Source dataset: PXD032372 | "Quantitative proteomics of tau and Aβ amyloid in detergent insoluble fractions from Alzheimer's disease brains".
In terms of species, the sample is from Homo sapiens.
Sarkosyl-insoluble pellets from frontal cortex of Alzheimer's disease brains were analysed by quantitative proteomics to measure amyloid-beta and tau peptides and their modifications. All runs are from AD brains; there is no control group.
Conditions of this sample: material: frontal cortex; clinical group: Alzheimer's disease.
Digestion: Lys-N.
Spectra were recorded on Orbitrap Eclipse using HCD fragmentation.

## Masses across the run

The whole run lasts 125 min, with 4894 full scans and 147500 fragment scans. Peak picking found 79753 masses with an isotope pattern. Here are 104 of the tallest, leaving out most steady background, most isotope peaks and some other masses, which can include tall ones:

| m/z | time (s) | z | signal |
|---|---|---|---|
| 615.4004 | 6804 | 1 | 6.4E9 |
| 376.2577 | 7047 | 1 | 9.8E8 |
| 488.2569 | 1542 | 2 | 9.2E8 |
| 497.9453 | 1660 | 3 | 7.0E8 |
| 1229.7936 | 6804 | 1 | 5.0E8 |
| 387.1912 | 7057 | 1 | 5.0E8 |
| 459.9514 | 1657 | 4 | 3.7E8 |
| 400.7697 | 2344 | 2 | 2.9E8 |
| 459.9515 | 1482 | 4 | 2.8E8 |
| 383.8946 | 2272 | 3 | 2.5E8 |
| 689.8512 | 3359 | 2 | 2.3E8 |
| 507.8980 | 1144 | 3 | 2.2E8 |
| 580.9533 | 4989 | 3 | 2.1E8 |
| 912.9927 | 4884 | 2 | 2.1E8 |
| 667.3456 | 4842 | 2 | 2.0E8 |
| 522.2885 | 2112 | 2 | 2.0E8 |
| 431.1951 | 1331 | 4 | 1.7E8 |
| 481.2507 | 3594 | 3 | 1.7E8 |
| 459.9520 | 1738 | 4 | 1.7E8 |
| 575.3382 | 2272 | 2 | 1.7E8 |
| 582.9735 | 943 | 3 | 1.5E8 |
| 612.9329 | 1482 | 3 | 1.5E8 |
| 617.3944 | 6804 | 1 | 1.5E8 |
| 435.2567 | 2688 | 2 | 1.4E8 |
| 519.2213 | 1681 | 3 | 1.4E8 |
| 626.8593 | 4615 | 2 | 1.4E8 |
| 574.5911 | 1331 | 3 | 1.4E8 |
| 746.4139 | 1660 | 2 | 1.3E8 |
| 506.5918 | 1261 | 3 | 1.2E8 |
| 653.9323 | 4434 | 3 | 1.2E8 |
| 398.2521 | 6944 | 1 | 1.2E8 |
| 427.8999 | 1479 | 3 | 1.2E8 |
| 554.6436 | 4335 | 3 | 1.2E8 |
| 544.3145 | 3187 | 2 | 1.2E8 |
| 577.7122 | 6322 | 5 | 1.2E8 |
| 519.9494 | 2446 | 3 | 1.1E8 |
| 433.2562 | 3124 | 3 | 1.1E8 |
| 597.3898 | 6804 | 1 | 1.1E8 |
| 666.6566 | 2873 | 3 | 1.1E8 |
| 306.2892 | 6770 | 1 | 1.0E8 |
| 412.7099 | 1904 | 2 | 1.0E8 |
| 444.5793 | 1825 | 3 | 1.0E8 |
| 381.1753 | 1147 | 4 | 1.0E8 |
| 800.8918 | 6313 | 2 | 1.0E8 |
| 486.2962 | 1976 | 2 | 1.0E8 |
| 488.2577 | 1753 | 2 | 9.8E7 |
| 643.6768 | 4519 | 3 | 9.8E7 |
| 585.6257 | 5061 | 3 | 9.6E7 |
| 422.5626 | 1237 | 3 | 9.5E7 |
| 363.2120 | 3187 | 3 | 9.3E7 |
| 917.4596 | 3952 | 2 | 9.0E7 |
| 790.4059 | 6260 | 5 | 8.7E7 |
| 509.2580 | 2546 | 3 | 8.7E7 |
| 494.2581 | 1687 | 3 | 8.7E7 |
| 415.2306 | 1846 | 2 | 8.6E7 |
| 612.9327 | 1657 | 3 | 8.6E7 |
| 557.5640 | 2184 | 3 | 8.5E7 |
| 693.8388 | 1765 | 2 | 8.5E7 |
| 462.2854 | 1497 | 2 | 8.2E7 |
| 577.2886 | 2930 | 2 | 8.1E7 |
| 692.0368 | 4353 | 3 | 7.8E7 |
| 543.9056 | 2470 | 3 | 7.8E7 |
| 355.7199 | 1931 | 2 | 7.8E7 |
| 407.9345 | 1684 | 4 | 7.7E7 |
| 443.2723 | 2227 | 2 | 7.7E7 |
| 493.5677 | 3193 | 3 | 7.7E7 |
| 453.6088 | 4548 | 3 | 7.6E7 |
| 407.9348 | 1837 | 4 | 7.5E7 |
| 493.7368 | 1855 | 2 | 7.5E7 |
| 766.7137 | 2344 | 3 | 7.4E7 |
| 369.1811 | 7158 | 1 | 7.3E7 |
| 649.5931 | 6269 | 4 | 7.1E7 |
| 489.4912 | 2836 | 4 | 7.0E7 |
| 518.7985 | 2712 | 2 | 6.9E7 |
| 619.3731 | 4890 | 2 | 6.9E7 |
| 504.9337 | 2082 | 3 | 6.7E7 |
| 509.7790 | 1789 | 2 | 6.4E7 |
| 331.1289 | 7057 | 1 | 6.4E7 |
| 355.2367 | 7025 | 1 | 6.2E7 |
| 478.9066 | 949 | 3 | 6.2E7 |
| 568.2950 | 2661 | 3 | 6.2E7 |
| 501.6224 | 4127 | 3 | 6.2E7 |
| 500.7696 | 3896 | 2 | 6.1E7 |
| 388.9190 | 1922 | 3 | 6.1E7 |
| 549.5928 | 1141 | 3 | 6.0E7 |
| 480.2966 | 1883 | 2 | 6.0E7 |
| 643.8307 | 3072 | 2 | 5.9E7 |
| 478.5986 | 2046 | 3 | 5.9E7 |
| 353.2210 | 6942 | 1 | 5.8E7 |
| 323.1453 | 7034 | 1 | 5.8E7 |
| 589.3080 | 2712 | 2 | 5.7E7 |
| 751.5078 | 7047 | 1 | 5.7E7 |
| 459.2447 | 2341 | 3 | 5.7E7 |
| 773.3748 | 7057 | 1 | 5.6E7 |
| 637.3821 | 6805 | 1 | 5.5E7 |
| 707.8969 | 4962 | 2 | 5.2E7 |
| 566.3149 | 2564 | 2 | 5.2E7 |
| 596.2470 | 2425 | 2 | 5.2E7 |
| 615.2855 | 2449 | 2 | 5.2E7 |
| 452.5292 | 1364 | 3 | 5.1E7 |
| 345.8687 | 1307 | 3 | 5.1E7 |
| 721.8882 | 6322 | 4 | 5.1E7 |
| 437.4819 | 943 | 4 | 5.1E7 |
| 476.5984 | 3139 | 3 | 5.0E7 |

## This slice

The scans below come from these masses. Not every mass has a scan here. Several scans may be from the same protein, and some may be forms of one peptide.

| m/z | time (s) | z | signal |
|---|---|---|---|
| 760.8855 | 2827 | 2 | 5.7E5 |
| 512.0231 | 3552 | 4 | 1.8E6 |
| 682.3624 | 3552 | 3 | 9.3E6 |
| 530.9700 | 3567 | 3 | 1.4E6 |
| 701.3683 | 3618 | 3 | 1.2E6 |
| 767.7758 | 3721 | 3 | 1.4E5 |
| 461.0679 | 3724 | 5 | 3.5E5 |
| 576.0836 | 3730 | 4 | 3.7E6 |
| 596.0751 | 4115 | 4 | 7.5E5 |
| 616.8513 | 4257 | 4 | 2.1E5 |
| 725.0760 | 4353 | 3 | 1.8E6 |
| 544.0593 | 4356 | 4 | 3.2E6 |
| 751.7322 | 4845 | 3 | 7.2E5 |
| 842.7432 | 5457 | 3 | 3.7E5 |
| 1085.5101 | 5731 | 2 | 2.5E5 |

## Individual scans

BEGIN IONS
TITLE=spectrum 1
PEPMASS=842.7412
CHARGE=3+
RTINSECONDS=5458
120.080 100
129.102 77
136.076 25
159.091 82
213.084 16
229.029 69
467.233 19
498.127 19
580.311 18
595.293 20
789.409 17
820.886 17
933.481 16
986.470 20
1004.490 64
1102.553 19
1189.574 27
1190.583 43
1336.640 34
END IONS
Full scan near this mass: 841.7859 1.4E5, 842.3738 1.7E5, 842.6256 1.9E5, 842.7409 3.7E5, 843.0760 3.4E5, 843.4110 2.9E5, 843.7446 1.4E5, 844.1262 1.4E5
Peaks accounted for: {"1102.553": "y9", "1189.574": "y10", "595.293": "y10^2", "1336.640": "y11", "789.409": "b7", "467.233": "b9^2", "1004.490": "b10", "1190.583": "b11", "986.470": "b10-H2O", "120.080": "F immonium", "159.091": "W immonium"}
Peptide: KSEEITTGSAWFSFLESHNKLD [90%]

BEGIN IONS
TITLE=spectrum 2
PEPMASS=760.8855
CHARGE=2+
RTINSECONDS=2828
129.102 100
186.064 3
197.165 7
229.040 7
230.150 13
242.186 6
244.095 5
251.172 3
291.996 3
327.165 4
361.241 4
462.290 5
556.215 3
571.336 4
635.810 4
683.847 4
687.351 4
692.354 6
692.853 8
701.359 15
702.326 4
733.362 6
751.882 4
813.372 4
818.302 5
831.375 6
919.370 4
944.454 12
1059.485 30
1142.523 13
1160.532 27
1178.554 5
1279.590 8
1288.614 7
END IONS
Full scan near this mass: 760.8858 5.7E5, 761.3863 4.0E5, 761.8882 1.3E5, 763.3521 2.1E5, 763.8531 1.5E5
Peaks accounted for: {"361.241": "y3", "462.290": "y4", "1279.590": "y11", "242.186": "b2", "702.326": "b6", "831.375": "b7", "944.454": "b8", "1059.485": "b9", "1160.532": "b10", "1288.614": "b11", "701.359": "b12^2", "813.372": "b7-H2O", "1142.523": "b10-H2O", "635.810": "b11-H2O^2", "692.354": "b12-H2O^2", "692.853": "b12-NH3^2", "751.882": "precursor-H2O^2", "230.150": "internal-TK"}
Peptide: KISEEDELDTKLT [99%]

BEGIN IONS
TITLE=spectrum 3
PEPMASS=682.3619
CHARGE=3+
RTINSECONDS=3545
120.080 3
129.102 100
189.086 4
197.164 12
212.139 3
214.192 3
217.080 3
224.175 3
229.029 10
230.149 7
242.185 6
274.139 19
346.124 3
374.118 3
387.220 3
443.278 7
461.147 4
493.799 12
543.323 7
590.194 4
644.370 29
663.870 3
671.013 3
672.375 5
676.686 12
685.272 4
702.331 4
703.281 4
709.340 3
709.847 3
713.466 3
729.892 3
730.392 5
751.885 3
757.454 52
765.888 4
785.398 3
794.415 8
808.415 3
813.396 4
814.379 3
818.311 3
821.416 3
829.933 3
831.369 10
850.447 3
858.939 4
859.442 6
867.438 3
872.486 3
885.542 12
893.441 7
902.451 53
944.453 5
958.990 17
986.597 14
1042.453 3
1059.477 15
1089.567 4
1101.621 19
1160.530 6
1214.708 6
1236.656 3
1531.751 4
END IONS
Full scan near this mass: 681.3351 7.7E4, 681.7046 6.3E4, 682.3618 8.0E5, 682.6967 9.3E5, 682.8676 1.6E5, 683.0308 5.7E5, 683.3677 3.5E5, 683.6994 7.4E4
Relative to scan 2, the neutral mass is about 524.31 Da heavier. Recurring here: scan 2's b2, b6, b7, b8, b9 and b10. Moved by the same mass: scan 2's y3 to 885.542 (y8 here), y4 to 986.597 (y9 here).
Peaks accounted for: {"274.139": "y3", "387.220": "y4", "543.323": "y5", "644.370": "y6", "757.454": "y7", "885.542": "y8", "443.278": "y8^2", "986.597": "y9", "493.799": "y9^2", "1101.621": "y10", "1214.708": "y11", "672.375": "y12^2", "729.892": "y13^2", "794.415": "y14^2", "858.939": "y15^2", "902.451": "y16^2", "958.990": "y17^2", "242.185": "b2", "702.331": "b6", "831.369": "b7", "944.453": "b8", "1059.477": "b9", "1160.530": "b10", "751.885": "b13^2", "829.933": "b14^2", "663.870": "y12-NH3^2", "785.398": "y14-H2O^2", "893.441": "y16-H2O^2", "224.175": "b2-H2O", "1042.453": "b9-NH3", "821.416": "b14-NH3^2", "214.192": "a2", "676.686": "precursor-NH3^3", "189.086": "internal-SE-CO", "212.139": "internal-TK-H2O", "217.080": "internal-SE", "230.149": "internal-TK", "346.124": "internal-SEE", "374.118": "internal-EED", "461.147": "internal-SEED", "730.392": "y13^2 13C", "859.442": "y15^2 13C"}
Peptide: KISEEDELDTKLTRIPSA [99%]

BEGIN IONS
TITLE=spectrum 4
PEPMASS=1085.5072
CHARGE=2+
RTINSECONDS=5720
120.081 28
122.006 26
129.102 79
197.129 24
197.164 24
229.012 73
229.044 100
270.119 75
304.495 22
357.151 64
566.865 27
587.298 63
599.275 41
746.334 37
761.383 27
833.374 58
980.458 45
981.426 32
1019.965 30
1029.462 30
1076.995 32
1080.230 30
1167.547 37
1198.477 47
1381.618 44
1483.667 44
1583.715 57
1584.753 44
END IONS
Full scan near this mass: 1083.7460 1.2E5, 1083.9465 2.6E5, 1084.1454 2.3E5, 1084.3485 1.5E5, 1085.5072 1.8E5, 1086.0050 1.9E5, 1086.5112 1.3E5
Compared with scan 1, the neutral mass is about 356.20 Da lighter. Moved by the same mass: scan 1's y9 to 746.334 (y6 here), y10 to 833.374 (y7 here), y11 to 980.458 (y8 here).
Peaks accounted for: {"270.119": "y2", "357.151": "y3", "599.275": "y5", "746.334": "y6", "833.374": "y7", "980.458": "y8", "1381.618": "y12", "1583.715": "y14", "587.298": "b5", "1076.995": "precursor-NH3^2", "120.081": "F immonium"}
Peptide: KSEEITTGSAWFSFLESHN [90%]

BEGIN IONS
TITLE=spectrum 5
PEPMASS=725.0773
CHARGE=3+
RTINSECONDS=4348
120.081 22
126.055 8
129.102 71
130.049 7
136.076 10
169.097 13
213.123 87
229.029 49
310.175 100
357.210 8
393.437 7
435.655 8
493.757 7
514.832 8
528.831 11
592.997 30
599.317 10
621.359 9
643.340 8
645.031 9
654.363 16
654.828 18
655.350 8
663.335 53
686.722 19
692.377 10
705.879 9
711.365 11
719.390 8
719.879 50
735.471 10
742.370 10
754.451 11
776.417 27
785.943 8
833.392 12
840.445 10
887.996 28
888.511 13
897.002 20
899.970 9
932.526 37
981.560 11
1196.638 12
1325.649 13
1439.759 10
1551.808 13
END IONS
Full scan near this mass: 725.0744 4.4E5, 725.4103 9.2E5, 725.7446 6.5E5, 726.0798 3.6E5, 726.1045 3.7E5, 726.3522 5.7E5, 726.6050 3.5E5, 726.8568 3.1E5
Peaks accounted for: {"213.123": "y2", "310.175": "y3", "735.471": "y7", "357.210": "b3", "754.451": "b6", "1196.638": "b10", "1325.649": "b11", "663.335": "b11^2", "719.879": "b12^2", "1551.808": "b13", "776.417": "b13^2", "897.002": "b15^2", "932.526": "b16^2", "654.828": "b11-NH3^2", "711.365": "b12-NH3^2", "887.996": "b15-H2O^2", "719.390": "precursor-NH3^3", "169.097": "internal-AP"}
Peptide: KDIIRQPSEEEIIKLAPPP [99%]

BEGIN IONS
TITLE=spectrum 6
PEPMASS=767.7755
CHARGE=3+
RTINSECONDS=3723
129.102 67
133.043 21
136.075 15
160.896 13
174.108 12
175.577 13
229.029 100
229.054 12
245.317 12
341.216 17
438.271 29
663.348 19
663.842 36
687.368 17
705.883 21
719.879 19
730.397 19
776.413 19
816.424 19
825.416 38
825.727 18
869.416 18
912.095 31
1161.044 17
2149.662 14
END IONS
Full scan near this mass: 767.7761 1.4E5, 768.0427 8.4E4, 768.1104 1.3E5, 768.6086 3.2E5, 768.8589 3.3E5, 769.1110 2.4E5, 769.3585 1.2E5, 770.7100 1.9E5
Relative to scan 5, this peptide measures about 128.09 Da heavier. The peaks in common include scan 5's b11^2, b12^2 and b13^2. Shifted by that mass: that scan's y2 to 341.216 (y3 here), y3 to 438.271 (y4 here).
Peaks accounted for: {"341.216": "y3", "438.271": "y4", "663.348": "b11^2", "719.879": "b12^2", "776.413": "b13^2", "129.102": "y1-H2O"}
Peptide: KDIIRQPSEEEIIKLAPPPK [90%]

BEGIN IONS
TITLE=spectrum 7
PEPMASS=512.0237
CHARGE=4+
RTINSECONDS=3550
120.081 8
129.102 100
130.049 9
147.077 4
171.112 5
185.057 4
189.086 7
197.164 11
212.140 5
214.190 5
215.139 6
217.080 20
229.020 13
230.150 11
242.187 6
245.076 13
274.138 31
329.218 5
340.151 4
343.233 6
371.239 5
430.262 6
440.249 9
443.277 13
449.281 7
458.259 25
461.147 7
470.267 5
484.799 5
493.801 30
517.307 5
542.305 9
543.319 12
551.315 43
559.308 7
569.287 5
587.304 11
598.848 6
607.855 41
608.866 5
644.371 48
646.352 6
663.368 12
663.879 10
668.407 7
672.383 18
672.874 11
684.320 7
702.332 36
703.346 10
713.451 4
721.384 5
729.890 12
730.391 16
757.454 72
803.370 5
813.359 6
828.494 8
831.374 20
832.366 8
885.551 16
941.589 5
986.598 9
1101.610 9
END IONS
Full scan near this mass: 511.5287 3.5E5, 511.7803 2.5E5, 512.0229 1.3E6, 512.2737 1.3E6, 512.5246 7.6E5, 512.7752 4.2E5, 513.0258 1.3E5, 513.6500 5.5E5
The same neutral mass as scan 3, in a different charge state and at about the same time. The peaks in common include scan 3's y7, y8, y8^2, y9, y9^2, y10, y12^2 and y13^2.
Peaks accounted for: {"274.138": "y3", "543.319": "y5", "644.371": "y6", "757.454": "y7", "885.551": "y8", "443.277": "y8^2", "986.598": "y9", "493.801": "y9^2", "1101.610": "y10", "551.315": "y10^2", "607.855": "y11^2", "672.383": "y12^2", "729.890": "y13^2", "242.187": "b2", "329.218": "b3", "458.259": "b4", "587.304": "b5", "702.332": "b6", "831.374": "b7", "484.799": "y9-H2O^2", "542.305": "y10-H2O^2", "598.848": "y11-H2O^2", "663.368": "y12-H2O^2", "721.384": "y13-NH3^2", "440.249": "b4-H2O", "569.287": "b5-H2O", "684.320": "b6-H2O", "813.359": "b7-H2O", "214.190": "a2", "430.262": "a4", "559.308": "a5", "189.086": "internal-SE-CO", "212.140": "internal-TK-H2O", "215.139": "internal-LT", "217.080": "internal-SE", "230.150": "internal-TK", "245.076": "internal-ED", "343.233": "internal-TKL", "371.239": "internal-LTR", "461.147": "internal-SEED", "730.391": "y13^2 13C"}
Peptide: KISEEDELDTKLTRIPSA [99%]

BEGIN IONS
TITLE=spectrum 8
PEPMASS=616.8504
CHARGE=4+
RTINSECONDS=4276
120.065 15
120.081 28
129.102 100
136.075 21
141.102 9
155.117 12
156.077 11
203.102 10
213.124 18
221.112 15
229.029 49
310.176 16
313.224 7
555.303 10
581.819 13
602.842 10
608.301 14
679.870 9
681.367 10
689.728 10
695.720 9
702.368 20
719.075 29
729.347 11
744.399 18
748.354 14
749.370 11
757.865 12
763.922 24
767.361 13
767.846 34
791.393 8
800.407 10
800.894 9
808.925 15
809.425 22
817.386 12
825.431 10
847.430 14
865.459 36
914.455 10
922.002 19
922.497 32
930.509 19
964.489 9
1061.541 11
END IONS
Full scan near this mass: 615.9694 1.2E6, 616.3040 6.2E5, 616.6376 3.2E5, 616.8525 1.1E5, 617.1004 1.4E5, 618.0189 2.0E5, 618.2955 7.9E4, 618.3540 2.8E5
Against scan 5, the neutral mass is about 291.16 Da heavier. Shared peaks include that scan's y2 and y3. Moved by the same mass, divided by the ion's charge: scan 5's b11^2 to 808.925 (b13^2 here), b12^2 to 865.459 (b14^2 here), b13^2 to 922.002 (b15^2 here).
Peaks accounted for: {"213.124": "y2", "310.176": "y3", "679.870": "b11^2", "744.399": "b12^2", "808.925": "b13^2", "865.459": "b14^2", "922.002": "b15^2", "719.075": "b18^3", "800.407": "b13-NH3^2", "313.224": "internal-KLA", "136.075": "Y immonium", "809.425": "b13^2 13C", "922.497": "b15^2 13C"}
Peptide: KYKDIIRQPSEEEIIKLAPPP [90%]

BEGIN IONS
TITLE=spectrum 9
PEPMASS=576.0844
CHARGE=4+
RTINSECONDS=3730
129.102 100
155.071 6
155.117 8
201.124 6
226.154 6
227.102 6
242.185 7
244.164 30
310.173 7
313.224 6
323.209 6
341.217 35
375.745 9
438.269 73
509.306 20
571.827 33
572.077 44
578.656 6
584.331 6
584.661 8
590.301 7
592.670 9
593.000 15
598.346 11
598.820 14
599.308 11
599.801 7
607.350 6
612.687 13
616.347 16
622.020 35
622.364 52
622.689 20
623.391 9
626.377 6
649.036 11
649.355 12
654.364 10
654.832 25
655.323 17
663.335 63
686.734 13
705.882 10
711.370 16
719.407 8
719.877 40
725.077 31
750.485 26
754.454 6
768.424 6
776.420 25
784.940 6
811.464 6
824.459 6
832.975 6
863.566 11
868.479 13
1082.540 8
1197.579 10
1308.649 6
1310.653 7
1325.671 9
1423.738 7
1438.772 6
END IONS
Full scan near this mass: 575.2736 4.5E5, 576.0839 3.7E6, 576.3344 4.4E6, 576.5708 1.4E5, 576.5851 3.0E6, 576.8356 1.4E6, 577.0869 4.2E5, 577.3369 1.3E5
The same neutral mass as scan 6, in a different charge state and at about the same time. Shared peaks include scan 6's b11^2, b12^2, b13^2, y3 and y4.
Peaks accounted for: {"244.164": "y2", "341.217": "y3", "438.269": "y4", "509.306": "y5", "750.485": "y7", "375.745": "y7^2", "863.566": "y8", "649.036": "y17^3", "725.077": "y19^3", "754.454": "b6", "598.820": "b10^2", "1325.671": "b11", "663.335": "b11^2", "719.877": "b12^2", "776.420": "b13^2", "598.346": "b15^3", "622.020": "b16^3", "129.102": "y1-H2O", "226.154": "y2-H2O", "323.209": "y3-H2O", "227.102": "b2-NH3", "590.301": "b10-NH3^2", "1308.649": "b11-NH3", "711.370": "b12-NH3^2", "571.827": "precursor-NH3^4", "242.185": "internal-IK", "313.224": "internal-KLA", "572.077": "precursor-NH3^4 13C"}
Peptide: KDIIRQPSEEEIIKLAPPPK [99%]

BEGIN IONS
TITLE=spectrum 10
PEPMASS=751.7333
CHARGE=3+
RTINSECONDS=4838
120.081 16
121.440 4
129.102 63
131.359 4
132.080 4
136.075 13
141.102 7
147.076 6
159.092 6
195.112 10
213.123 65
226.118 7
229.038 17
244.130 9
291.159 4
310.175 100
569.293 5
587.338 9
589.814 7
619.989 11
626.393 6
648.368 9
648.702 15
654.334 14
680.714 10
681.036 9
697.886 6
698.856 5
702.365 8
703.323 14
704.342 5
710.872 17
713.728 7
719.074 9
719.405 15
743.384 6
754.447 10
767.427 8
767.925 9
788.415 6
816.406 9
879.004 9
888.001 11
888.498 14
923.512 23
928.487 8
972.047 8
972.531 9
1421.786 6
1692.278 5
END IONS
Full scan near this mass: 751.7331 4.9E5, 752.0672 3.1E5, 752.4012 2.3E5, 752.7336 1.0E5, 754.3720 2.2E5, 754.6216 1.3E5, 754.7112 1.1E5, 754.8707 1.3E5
Relative to scan 5, this peptide measures about 79.97 Da heavier. Recurring here: that scan's b6, y2 and y3. Moved by the same mass, divided by the ion's charge: that scan's b11^2 to 703.323, b13^2 to 816.406, b16^2 to 972.531.
Peaks accounted for: {"213.123": "y2", "310.175": "y3", "244.130": "b2", "626.393": "b5", "754.447": "b6", "703.323": "b11^2", "816.406": "b13^2", "972.531": "b16^2", "195.112": "y2-H2O", "226.118": "b2-H2O", "589.814": "b10-H3PO4^2", "654.334": "b11-H3PO4^2", "710.872": "b12-H3PO4^2", "767.427": "b13-H3PO4^2", "888.001": "b15-H3PO4^2", "928.487": "b15-NH3^2", "923.512": "b16-H3PO4^2", "972.047": "b17-H3PO4^2", "719.074": "precursor-H3PO4^3", "719.405": "precursor-H3PO4^3 13C", "767.925": "b13-H3PO4^2 13C", "888.498": "b15-H3PO4^2 13C"}
Peptide: KDIIRQPS(ph)EEEIIKLAPPP [90%]

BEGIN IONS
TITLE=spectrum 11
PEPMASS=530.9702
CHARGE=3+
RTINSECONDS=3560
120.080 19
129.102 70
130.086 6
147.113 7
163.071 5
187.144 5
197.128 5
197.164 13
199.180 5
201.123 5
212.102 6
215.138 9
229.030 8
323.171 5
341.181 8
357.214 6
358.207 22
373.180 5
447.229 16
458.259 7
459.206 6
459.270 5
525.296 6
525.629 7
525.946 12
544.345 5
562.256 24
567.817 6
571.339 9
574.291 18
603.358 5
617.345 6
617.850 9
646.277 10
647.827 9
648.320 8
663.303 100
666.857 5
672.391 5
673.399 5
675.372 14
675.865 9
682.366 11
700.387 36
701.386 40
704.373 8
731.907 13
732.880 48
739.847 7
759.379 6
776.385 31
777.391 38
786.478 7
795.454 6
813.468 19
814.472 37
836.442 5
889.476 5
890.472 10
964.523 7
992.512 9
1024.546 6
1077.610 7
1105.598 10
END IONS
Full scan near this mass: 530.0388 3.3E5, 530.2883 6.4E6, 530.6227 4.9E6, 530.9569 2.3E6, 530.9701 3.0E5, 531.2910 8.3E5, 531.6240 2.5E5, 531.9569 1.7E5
Peaks accounted for: {"147.113": "y1", "358.207": "y3", "617.850": "y10^2", "675.372": "y11^2", "731.907": "y12^2", "357.214": "b3", "567.817": "b9^2", "617.345": "b10^2", "129.102": "y1-H2O", "130.086": "y1-NH3", "341.181": "y3-NH3", "704.373": "y6-NH3", "666.857": "y11-NH3^2", "525.296": "precursor-NH3^3", "120.080": "F immonium", "525.629": "precursor-NH3^3 13C"}
Peptide: KLDFLRPYTVPNK [99%]
Probably co-isolated: KIDTIEIITDRQSG, 3+, precursor 530.29. Ions: y2 163.071, y4 447.229, b4 458.259, y5 562.256, y6 663.303, b6 700.387, y7 776.385, b7 813.468, y8 889.476

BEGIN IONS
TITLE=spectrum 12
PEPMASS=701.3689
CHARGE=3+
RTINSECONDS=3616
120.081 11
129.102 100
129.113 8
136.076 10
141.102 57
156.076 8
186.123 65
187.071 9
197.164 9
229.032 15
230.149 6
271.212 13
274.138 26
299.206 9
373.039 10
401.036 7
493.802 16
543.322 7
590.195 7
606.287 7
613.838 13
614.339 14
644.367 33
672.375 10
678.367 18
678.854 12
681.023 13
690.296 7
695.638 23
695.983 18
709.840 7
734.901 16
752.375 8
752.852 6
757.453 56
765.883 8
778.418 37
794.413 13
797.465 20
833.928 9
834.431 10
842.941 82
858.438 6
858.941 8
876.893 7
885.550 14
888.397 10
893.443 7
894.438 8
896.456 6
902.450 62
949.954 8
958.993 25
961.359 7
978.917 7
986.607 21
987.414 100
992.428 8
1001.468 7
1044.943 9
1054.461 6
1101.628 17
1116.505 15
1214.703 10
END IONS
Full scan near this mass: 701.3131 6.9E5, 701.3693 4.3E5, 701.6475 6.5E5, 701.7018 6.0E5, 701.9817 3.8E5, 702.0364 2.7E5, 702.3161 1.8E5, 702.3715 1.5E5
Peaks accounted for: {"274.138": "y3", "543.322": "y5", "644.367": "y6", "757.453": "y7", "885.550": "y8", "986.607": "y9", "493.802": "y9^2", "1101.628": "y10", "1214.703": "y11", "672.375": "y12^2", "794.413": "y14^2", "858.941": "y15^2", "902.450": "y16^2", "958.993": "y17^2", "299.206": "b2", "888.397": "b7", "1001.468": "b8", "1116.505": "b9", "858.438": "b14^2", "893.443": "y16-H2O^2", "141.102": "b2-H2O^2", "271.212": "a2", "129.113": "R immonium"}
Peptide: K(cam)ISEEDELDTKLTRIPSA [45%]; else (cam)-KISEEDELDTKLTRIPSA [40%]
The fragments leave the site open.

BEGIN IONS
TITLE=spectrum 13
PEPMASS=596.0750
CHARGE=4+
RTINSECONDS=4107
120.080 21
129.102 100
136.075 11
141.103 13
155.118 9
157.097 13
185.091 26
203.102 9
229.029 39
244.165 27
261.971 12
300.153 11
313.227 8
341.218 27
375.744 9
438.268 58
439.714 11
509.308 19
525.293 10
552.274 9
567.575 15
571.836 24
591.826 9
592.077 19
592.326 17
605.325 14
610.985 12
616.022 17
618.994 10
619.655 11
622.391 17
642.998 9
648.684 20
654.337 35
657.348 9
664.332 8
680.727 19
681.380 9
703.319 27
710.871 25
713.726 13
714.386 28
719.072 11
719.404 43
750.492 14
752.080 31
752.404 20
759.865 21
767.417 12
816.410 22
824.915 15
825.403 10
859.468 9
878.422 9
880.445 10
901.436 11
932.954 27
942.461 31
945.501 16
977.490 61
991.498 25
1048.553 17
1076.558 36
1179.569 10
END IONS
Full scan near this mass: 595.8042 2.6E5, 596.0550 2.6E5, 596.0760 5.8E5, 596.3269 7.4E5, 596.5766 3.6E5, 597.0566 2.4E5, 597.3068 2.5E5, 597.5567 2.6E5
Relative to scan 9, the neutral mass is about 79.96 Da heavier. The peaks in common include scan 9's y2, y3, y4, y5, y7 and y7^2. Shifted by that mass, divided by the ion's charge: scan 9's b11^2 to 703.319, b12^2 to 759.865, b13^2 to 816.410, b16^3 to 648.684.
Peaks accounted for: {"244.165": "y2", "341.218": "y3", "438.268": "y4", "509.308": "y5", "622.391": "y6", "750.492": "y7", "375.744": "y7^2", "703.319": "b11^2", "759.865": "b12^2", "816.410": "b13^2", "880.445": "b14^2", "648.684": "b16^3", "129.102": "y1-H2O", "525.293": "b9-H3PO4^2", "654.337": "b11-H3PO4^2", "710.871": "b12-H3PO4^2", "767.417": "b13-H3PO4^2", "591.826": "precursor-NH3^4", "592.077": "precursor-NH3^4 13C", "592.326": "precursor-NH3^4 13C2"}
Peptide: KDIIRQPS(ph)EEEIIKLAPPPK [75%]; else something else [25%]

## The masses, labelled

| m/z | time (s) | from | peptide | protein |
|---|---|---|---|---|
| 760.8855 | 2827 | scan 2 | KISEEDELDTKLT | PEA15 |
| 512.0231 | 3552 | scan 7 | KISEEDELDTKLTRIPSA | PEA15 |
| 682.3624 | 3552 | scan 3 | KISEEDELDTKLTRIPSA | PEA15 |
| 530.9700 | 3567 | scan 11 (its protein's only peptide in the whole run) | KLDFLRPYTVPNK | PSMB7 (rests on one peptide) |
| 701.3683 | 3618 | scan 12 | K(cam)ISEEDELDTKLTRIPSA (site uncertain) | PEA15 |
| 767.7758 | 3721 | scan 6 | KDIIRQPSEEEIIKLAPPPK | PEA15 |
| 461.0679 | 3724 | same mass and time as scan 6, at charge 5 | KDIIRQPSEEEIIKLAPPPK | PEA15 |
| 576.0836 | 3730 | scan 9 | KDIIRQPSEEEIIKLAPPPK | PEA15 |
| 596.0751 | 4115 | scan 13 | KDIIRQPS(ph)EEEIIKLAPPPK (uncertain) | PEA15, if the peptide is right |
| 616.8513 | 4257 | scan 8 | KYKDIIRQPSEEEIIKLAPPP | PEA15 |
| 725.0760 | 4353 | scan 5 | KDIIRQPSEEEIIKLAPPP | PEA15 |
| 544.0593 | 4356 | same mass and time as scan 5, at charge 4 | KDIIRQPSEEEIIKLAPPP | PEA15 |
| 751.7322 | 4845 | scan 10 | KDIIRQPS(ph)EEEIIKLAPPP | PEA15 |
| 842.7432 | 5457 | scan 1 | KSEEITTGSAWFSFLESHNKLD | PEA15 |
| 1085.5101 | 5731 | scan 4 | KSEEITTGSAWFSFLESHN | PEA15 |

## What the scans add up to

- Scans 1, 2, 3, 4, 5, 6, 7, 8, 9, 10 and 12: 7 peptides of Astrocytic phosphoprotein PEA-15 (PEA15, Q15121). These scans cover residues 35-56, 88-105 and 107-128 of its 130 residues. Scan 13 may belong here too.